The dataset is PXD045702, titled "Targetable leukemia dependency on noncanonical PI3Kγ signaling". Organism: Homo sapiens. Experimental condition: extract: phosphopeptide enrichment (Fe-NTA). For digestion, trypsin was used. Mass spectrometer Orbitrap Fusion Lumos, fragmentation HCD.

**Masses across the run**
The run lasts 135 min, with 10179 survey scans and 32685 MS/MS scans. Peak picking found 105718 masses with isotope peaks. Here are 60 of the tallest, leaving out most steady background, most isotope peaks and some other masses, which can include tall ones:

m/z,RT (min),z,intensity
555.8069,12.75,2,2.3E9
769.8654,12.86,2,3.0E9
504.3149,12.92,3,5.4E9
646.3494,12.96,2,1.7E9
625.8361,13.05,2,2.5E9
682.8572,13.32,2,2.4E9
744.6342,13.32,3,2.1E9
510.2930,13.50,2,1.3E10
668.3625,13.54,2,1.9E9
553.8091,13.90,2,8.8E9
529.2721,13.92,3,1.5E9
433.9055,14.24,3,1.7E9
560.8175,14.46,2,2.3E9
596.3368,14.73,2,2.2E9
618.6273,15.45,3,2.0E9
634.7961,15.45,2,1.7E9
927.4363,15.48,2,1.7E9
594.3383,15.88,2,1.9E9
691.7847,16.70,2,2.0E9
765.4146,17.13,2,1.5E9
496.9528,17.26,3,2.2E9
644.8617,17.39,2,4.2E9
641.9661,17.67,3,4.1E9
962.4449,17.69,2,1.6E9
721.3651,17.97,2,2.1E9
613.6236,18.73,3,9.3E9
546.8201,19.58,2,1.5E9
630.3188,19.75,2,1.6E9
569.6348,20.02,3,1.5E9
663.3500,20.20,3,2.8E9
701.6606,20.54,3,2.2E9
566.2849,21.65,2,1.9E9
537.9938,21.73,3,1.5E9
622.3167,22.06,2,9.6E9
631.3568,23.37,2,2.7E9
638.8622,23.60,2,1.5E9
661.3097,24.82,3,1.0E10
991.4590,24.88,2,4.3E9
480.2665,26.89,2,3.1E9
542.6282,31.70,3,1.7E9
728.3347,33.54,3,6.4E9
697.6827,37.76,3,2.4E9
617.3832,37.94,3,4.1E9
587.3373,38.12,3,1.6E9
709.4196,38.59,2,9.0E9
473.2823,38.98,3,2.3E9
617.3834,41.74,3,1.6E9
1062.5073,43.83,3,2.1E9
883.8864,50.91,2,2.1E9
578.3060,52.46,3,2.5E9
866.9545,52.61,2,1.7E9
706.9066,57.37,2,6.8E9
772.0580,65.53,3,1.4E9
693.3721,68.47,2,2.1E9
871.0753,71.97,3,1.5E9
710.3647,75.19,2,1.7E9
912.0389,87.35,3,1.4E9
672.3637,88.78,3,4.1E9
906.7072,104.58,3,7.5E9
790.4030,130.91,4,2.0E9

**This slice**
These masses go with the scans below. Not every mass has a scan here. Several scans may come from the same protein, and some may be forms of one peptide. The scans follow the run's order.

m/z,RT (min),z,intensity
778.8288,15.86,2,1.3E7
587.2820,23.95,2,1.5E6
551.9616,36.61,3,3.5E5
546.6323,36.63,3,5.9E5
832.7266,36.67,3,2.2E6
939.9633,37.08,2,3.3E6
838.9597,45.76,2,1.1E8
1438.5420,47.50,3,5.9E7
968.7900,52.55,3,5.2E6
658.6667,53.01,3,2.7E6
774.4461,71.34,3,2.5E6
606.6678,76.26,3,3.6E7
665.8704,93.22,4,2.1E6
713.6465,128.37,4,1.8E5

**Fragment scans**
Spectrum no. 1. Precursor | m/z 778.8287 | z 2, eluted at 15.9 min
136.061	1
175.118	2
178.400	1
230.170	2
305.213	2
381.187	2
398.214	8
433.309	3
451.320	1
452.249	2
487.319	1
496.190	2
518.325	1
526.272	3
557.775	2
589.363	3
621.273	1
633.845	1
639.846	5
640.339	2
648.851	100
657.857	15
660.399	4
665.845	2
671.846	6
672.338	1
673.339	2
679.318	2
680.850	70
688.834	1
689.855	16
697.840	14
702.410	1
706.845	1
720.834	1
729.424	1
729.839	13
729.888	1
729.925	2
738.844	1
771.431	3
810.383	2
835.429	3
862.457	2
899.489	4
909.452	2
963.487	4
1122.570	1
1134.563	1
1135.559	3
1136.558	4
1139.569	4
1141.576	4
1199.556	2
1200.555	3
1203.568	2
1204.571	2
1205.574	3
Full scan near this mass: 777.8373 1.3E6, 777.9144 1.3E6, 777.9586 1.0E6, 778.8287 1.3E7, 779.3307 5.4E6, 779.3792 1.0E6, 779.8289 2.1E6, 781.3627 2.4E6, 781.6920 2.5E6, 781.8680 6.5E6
First choice: (+304.21)-M(+15.99)VS(+79.97)QSQPGS(+79.97)R (prob. 50%) or (+304.21)-M(+15.99)VSQS(+79.97)QPGS(+79.97)R (prob. 40%)
Too few site-determining ions to place the modification firmly.
Fragments explained for the leading candidate: y1 = 175.118; y4 = 496.190; b1 = 452.249; y4-H3PO4 = 398.214; y5-H3PO4 = 526.272; b2-CH4SO = 487.319; b5-H3PO4 = 835.429; b6-H3PO4 = 963.487; parent-H3PO4^2 = 729.839; intact tag = 305.213

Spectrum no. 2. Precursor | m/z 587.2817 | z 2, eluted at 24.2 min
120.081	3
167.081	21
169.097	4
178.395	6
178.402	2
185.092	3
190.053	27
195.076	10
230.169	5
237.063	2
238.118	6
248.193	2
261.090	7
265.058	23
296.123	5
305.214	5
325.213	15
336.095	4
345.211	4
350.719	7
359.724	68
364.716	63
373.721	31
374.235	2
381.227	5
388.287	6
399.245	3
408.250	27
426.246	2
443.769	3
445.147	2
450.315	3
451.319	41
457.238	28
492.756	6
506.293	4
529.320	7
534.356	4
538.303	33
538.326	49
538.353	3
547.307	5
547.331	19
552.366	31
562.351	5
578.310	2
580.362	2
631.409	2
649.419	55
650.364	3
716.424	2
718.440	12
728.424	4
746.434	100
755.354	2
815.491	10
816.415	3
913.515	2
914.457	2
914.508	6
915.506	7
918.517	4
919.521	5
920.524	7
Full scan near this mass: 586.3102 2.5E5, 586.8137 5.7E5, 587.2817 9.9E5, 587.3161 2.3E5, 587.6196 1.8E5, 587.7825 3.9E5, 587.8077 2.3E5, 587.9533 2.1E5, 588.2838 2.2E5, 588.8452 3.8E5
First choice: (+42.01)-M(+15.99)APS(+79.97)PTK(+304.21) (prob. 99%)
Peaks accounted for: y1 = 451.319; y2 = 552.366; y3 = 649.419; y4 = 816.415; y5^2 = 457.238; y6^2 = 492.756; b1 = 190.053; b2 = 261.090; y2-H2O = 534.356; y3-H2O = 631.409; y4-H3PO4 = 718.440; y4-H3PO4^2 = 359.724; y5-H3PO4 = 815.491; y5-H3PO4^2 = 408.250; y6-H3PO4^2 = 443.769; internal APS(+79.97) = 336.095; intact tag = 305.214

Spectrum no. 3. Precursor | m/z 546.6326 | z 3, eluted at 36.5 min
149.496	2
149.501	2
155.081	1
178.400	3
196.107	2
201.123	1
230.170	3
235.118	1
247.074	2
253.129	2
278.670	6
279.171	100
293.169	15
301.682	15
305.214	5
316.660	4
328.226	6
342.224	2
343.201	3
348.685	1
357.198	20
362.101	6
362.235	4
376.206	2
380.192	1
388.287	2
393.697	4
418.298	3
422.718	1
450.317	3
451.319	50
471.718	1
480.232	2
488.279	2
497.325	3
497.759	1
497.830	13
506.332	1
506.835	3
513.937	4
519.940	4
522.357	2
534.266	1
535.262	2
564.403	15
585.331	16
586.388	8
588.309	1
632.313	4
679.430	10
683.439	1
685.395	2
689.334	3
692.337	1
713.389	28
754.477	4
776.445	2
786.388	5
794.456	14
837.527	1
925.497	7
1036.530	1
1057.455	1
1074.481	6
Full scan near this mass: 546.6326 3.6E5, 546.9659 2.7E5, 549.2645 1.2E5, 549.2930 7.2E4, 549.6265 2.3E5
First choice: (+304.21)-GGS(-18.01)PQMDDIK(+304.21) (prob. 85%)
Peaks accounted for: y1 = 451.319; y2 = 564.403; y3 = 679.430; y4 = 794.456; y5 = 925.497; b1 = 362.235; b3 = 488.279; b4 = 585.331; b5 = 713.389; b8 = 1074.481; y4-H2O = 776.445; y6-NH3 = 1036.530; b8-NH3 = 1057.455; a5 = 685.395; internal MDD = 362.101; intact tag = 305.214

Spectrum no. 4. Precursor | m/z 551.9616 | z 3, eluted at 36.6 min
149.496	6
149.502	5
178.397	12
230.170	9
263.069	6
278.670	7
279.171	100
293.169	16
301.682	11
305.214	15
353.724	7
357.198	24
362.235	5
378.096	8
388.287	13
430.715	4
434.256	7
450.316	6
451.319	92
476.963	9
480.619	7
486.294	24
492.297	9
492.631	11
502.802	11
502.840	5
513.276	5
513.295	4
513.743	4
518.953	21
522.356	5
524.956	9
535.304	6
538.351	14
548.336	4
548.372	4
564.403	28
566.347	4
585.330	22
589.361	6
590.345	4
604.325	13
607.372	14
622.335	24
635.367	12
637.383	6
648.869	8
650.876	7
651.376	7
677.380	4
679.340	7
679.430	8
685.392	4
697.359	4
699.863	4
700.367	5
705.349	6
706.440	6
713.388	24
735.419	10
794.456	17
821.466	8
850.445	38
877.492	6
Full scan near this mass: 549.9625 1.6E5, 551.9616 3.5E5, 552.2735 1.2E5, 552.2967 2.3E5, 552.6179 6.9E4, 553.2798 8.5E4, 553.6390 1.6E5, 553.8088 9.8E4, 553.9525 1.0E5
Compared with scan 3, the neutral mass is about 15.99 Da heavier. The peaks in common include scan 3's b1, b4, b5, y1, y2, y3 and y4.
First choice: (+304.21)-GGS(-18.01)PQM(+15.99)DDIK(+304.21) (prob. 85%)
Peaks accounted for: y1 = 451.319; y2 = 564.403; y3 = 679.430; y4 = 794.456; b1 = 362.235; b4 = 585.330; b5 = 713.388; y5-CH4SO = 877.492; a5 = 685.392; internal M(+15.99)DD = 378.096; intact tag = 305.214

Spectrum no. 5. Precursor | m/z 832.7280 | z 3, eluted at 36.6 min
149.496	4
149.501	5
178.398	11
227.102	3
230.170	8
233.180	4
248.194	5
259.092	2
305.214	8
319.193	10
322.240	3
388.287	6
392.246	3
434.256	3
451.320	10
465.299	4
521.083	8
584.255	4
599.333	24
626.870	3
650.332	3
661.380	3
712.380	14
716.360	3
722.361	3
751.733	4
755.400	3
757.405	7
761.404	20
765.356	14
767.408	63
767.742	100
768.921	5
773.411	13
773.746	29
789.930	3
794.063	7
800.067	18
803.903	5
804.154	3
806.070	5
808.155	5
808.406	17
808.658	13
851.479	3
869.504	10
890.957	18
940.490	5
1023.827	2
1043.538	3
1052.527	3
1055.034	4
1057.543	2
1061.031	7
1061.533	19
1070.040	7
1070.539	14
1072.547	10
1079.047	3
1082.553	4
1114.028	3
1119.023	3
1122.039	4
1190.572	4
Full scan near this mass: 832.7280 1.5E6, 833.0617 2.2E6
First choice: (+304.21)-SS(+79.97)SSSQES(+79.97)LNRPFSSK(+304.21) (prob. 30%) or (+304.21)-SSS(+79.97)SSQES(+79.97)LNRPFSSK(+304.21) (prob. 25%) or (+304.21)-SSSSS(+79.97)QES(+79.97)LNRPFSSK(+304.21) (prob. 20%) or (+304.21)-SSSS(+79.97)SQES(+79.97)LNRPFSSK(+304.21) (prob. 10%)
Too few site-determining ions to place the modification firmly.
Fragments explained for the leading candidate: y1 = 451.320; y5 = 869.504; y8^2 = 626.870; b1 = 392.246; y5-H2O = 851.479; y9-H3PO4^2 = 661.380; y11-H3PO4^2 = 789.930; b5-H3PO4 = 722.361; b11-H3PO4^2 = 765.356; parent-H3PO4^3 = 800.067; intact tag = 305.214

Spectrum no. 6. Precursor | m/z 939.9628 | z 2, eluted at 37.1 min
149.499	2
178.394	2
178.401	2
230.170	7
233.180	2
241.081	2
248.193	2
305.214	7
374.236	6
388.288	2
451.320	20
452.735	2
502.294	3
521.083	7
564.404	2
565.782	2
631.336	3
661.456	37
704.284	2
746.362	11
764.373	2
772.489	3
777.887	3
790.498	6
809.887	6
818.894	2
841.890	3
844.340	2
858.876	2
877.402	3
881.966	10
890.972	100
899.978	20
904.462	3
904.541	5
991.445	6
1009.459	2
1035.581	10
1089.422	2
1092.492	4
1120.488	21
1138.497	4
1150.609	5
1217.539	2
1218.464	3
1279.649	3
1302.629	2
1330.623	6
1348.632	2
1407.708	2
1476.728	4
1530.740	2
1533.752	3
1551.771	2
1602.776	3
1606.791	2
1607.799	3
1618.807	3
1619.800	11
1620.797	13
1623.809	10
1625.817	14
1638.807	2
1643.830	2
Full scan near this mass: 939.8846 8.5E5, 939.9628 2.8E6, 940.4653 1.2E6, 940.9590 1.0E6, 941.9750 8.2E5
First choice: (+304.21)-S(+79.97)QEDMNEPLK(+304.21) (prob. 99%)
Peaks accounted for: y1 = 451.320; y2 = 564.404; y3 = 661.456; y4 = 790.498; y5 = 904.541; y6 = 1035.581; y7 = 1150.609; y8 = 1279.649; y9 = 1407.708; b4 = 844.340; b6 = 1089.422; b7 = 1218.464; y4-H2O = 772.489; b2-H3PO4 = 502.294; b3-H3PO4 = 631.336; b4-H3PO4 = 746.362; b5-H3PO4 = 877.402; b6-H3PO4 = 991.445; b7-H3PO4 = 1120.488; b8-H3PO4 = 1217.539; b9-H3PO4 = 1330.623; parent-H3PO4^2 = 890.972; intact tag = 305.214

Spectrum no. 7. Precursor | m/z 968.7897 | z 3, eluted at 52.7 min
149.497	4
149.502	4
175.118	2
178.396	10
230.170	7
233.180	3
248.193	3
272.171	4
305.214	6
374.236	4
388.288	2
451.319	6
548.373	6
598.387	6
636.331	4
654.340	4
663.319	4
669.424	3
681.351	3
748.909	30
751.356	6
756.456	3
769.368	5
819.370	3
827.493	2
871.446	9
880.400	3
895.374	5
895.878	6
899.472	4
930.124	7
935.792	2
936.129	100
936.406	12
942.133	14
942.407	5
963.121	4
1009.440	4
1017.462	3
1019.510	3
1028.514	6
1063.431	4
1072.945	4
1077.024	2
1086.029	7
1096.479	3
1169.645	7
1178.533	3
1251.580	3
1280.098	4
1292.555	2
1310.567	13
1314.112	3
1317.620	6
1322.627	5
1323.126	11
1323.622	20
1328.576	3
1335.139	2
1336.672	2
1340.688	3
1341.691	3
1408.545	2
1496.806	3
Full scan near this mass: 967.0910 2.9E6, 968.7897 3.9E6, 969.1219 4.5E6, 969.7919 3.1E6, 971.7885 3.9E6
First choice: (+304.21)-S(+79.97)FDDEESVDGNRPSSAASAFK(+304.21) (prob. 90%) or (+304.21)-SFDDEES(+79.97)VDGNRPSSAASAFK(+304.21) (prob. 5%)
Too few site-determining ions to place the modification firmly.
Fragments explained for the leading candidate: y1 = 451.319; y2 = 598.387; y3 = 669.424; y4 = 756.456; y5 = 827.493; y9 = 1169.645; y12 = 1496.806; y12^2 = 748.909; y15^2 = 899.472; y17^2 = 1028.514; y18^2 = 1086.029; b9 = 1408.545; y17-H2O^2 = 1019.510; y18-H2O^2 = 1077.024; b3-H3PO4 = 636.331; b4-H3PO4 = 751.356; b5-H3PO4 = 880.400; b6-H3PO4 = 1009.440; b7-H3PO4 = 1096.479; b9-H3PO4 = 1310.567; b12-H3PO4^2 = 819.370; b20-H3PO4^2 = 1178.533; parent-H3PO4^3 = 936.129; intact tag = 305.214

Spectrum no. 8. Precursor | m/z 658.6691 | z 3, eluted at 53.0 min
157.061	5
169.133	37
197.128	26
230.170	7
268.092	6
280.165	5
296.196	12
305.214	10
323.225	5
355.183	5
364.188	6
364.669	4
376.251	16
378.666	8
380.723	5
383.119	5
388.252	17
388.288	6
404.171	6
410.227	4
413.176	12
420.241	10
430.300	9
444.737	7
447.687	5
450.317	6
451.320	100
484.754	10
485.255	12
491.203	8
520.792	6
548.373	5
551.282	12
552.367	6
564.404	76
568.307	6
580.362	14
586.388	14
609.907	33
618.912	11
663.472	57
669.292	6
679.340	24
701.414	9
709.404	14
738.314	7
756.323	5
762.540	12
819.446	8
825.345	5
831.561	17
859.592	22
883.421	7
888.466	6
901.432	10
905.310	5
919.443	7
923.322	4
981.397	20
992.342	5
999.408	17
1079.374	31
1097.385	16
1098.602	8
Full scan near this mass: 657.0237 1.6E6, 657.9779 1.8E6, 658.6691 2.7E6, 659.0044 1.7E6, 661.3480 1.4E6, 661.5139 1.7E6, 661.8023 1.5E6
First choice: (+304.21)-T(+79.97)NS(+79.97)SSSSPVVLK(+304.21) (prob. 85%) or (+304.21)-T(+79.97)NSS(+79.97)SSSPVVLK(+304.21) (prob. 10%)
Too few site-determining ions to place the modification firmly.
Fragments explained for the leading candidate: y1 = 451.320; y2 = 564.404; y3 = 663.472; y4 = 762.540; y5 = 859.592; y5^2 = 430.300; b3-H3PO4 = 669.292; b4-H3PO4 = 756.323; b5-H2O = 923.322; b7-H2O = 1097.385; internal PVV = 296.196; intact tag = 305.214

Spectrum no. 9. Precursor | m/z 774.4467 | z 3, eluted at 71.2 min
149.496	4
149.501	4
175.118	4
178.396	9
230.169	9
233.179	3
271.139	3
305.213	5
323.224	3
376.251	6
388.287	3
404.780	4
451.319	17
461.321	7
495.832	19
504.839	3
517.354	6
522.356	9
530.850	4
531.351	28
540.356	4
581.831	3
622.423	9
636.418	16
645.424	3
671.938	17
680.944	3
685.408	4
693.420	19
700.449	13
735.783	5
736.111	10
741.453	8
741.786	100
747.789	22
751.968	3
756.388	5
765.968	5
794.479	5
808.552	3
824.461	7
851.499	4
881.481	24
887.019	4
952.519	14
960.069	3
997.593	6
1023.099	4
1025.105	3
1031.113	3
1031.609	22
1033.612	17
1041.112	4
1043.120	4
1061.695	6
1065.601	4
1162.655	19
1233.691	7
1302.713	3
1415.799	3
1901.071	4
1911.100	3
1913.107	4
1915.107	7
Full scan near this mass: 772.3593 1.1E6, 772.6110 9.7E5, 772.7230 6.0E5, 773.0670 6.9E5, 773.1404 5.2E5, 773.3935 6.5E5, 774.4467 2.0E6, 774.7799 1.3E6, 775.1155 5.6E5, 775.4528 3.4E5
First choice: (+304.21)-AK(+304.21)LS(+79.97)APLAGMGNAK(+304.21) (prob. 99%)
Peaks accounted for: y1 = 451.319; y2 = 522.356; y4 = 693.420; y5 = 824.461; y6 = 881.481; y7 = 952.519; y8 = 1065.601; y9 = 1162.655; y9^2 = 581.831; y10 = 1233.691; b1 = 376.251; b2 = 808.552; b2^2 = 404.780; b3^2 = 461.321; b7^2 = 685.408; y11-H3PO4 = 1302.713; y12-H3PO4 = 1415.799; b4-H3PO4^2 = 495.832; b5-H3PO4 = 1061.695; b5-H3PO4^2 = 531.351; b7-H3PO4^2 = 636.418; b8-H3PO4^2 = 671.938; b9-H3PO4^2 = 700.449; b10-H3PO4^2 = 765.968; b11-H3PO4^2 = 794.479; b12-H3PO4^2 = 851.499; b13-H3PO4^2 = 887.019; parent-H3PO4^3 = 741.786; intact tag = 305.213

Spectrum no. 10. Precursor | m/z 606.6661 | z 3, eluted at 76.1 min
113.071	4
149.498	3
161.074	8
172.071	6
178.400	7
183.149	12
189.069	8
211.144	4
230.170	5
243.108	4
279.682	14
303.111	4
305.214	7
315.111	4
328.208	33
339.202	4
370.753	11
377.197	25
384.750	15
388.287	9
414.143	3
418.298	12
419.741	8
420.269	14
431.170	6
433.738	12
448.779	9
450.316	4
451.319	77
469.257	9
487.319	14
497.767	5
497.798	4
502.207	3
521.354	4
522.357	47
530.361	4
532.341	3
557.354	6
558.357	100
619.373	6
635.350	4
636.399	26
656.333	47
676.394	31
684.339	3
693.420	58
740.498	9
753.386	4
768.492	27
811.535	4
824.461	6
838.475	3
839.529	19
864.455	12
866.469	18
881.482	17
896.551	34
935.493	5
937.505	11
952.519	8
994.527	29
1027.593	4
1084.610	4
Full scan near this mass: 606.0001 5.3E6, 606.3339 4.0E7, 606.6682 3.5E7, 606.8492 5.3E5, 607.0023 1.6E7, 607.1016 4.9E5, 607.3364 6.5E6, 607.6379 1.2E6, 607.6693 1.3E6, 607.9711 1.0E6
Compared with scan 9, this peptide measures about 503.34 Da lighter. Shared peaks include scan 9's y1, y2, y4, y5, y6 and y7.
First choice: (+304.21)-LS(+79.97)APLAGMGNAK(+304.21) (prob. 99%)
Peaks accounted for: y1 = 451.319; y2 = 522.357; y3 = 636.399; y4 = 693.420; y5 = 824.461; y6 = 881.482; y7 = 952.519; b1 = 418.298; b3 = 656.333; b4 = 753.386; b5 = 866.469; b6 = 937.505; b7 = 994.527; y3-NH3 = 619.373; y4-NH3 = 676.394; y6-NH3 = 864.455; y7-NH3 = 935.493; b2-H3PO4 = 487.319; b3-H3PO4 = 558.357; b5-H3PO4 = 768.492; b6-H3PO4 = 839.529; b7-H3PO4 = 896.551; b8-H3PO4 = 1027.593; b9-H3PO4 = 1084.610; a5 = 838.475; internal GM-CO = 161.074; internal GN = 172.071; internal PL-CO = 183.149; internal GM = 189.069; internal PL = 211.144; internal GNA = 243.108; internal MGN = 303.111; internal PLAG = 339.202; intact tag = 305.214

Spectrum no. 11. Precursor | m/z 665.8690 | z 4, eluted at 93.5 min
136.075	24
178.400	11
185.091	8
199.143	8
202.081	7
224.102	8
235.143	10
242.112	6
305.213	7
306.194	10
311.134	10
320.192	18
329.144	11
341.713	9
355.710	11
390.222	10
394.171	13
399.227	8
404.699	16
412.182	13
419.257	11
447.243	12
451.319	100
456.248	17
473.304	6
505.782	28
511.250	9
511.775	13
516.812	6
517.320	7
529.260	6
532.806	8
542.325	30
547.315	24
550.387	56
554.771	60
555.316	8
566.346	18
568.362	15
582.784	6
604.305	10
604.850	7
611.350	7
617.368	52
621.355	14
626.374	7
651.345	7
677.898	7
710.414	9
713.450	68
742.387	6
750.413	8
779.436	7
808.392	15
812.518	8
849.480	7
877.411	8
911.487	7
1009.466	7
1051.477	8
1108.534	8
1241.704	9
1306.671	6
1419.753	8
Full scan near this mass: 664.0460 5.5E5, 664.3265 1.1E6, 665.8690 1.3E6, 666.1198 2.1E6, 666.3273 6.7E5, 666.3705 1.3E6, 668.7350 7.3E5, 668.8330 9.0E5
First choice: (+304.21)-PAS(+79.97)PASNVVVLPSGSTVYVK(+304.21) (prob. 99%)
Peaks accounted for: y1 = 451.319; y2 = 550.387; y3 = 713.450; y4 = 812.518; y9 = 1241.704; y9^2 = 621.355; y10^2 = 677.898; b2 = 473.304; b5 = 808.392; b7 = 1009.466; b8 = 1108.534; b10 = 1306.671; b11 = 1419.753; b3-H3PO4 = 542.325; b5-H3PO4 = 710.414; b6-H2O = 877.411; b7-H3PO4 = 911.487; internal PS = 185.091; internal VV = 199.143; internal SN = 202.081; internal PSG-H2O = 224.102; internal PSG = 242.112; internal PSGS = 329.144; internal PSGSTV = 529.260; Imm-Y = 136.075; intact tag = 305.213

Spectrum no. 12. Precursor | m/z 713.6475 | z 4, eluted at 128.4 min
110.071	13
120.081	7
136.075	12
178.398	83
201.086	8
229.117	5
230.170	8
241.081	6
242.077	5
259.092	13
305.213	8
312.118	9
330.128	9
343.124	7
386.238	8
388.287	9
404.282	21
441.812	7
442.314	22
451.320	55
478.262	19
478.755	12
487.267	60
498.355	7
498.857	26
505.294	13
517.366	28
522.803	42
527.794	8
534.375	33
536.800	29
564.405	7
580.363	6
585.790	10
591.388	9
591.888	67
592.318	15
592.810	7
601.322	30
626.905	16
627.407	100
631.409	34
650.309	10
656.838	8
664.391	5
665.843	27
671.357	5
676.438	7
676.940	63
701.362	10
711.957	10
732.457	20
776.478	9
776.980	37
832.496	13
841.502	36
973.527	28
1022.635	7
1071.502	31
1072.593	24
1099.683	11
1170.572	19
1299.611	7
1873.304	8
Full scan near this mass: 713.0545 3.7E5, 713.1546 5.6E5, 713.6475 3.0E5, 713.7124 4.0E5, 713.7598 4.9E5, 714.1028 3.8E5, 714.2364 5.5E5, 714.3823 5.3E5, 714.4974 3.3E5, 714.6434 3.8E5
First choice: (+304.21)-VLNTGS(+79.97)DVEEAVADALK(+304.21)K(+304.21) (prob. 85%) or (+304.21)-VLNT(+79.97)GSDVEEAVADALK(+304.21)K(+304.21) (prob. 10%)
Too few site-determining ions to place the modification firmly.
Fragments explained for the leading candidate: y1 = 451.320; y2^2 = 442.314; y3^2 = 498.857; y4^2 = 534.375; y5^2 = 591.888; y6^2 = 627.407; y7^2 = 676.940; y9^2 = 776.980; y10^2 = 841.502; b1 = 404.282; b2 = 517.366; b3 = 631.409; b4 = 732.457; b7 = 1071.502; b8 = 1170.572; b9 = 1299.611; y10-H2O^2 = 832.496; b7-H3PO4 = 973.527; b8-H3PO4 = 1072.593; internal EA = 201.086; internal VE = 229.117; internal EE-H2O = 241.081; internal EE = 259.092; internal EEA-H2O = 312.118; internal EEA = 330.128; intact tag = 305.213

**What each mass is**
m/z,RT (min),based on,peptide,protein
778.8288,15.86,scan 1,(+304.21)-M(+15.99)VS(+79.97)QSQPGS(+79.97)R (site uncertain),CLASP2
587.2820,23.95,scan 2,(+42.01)-M(+15.99)APS(+79.97)PTK(+304.21),RNPS1 (or a close relative)
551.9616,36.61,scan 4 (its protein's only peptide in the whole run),(+304.21)-GGS(-18.01)PQM(+15.99)DDIK(+304.21),EIF2B5 (rests on one peptide)
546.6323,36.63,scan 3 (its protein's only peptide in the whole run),(+304.21)-GGS(-18.01)PQMDDIK(+304.21),EIF2B5 (rests on one peptide)
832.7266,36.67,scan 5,(+304.21)-SS(+79.97)SSSQES(+79.97)LNRPFSSK(+304.21) (site uncertain),CLASP2
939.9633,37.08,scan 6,(+304.21)-S(+79.97)QEDMNEPLK(+304.21),CLASP2
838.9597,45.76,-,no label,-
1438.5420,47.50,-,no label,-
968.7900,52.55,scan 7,(+304.21)-S(+79.97)FDDEESVDGNRPSSAASAFK(+304.21) (site uncertain),CLASP2
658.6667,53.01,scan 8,(+304.21)-T(+79.97)NS(+79.97)SSSSPVVLK(+304.21) (site uncertain),EMSY
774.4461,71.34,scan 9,(+304.21)-AK(+304.21)LS(+79.97)APLAGMGNAK(+304.21),CLASP2
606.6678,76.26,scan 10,(+304.21)-LS(+79.97)APLAGMGNAK(+304.21),CLASP2
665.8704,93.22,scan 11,(+304.21)-PAS(+79.97)PASNVVVLPSGSTVYVK(+304.21),EMSY
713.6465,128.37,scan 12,(+304.21)-VLNTGS(+79.97)DVEEAVADALK(+304.21)K(+304.21) (site uncertain),CLASP2

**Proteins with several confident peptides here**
- Scans 1, 5, 6, 7, 9, 10 and 12: 7 peptides of CLIP-associating protein 2 (CLASP2, O75122). These scans cover residues 8-28, 323-338, 427-440, 451-460, 591-608 and 955-964 of its 1294 residues.
- Scans 8 and 11: 2 peptides of BRCA2-interacting transcriptional repressor EMSY (EMSY, Q7Z589). These scans cover residues 171-190 and 207-218 of its 1322 residues.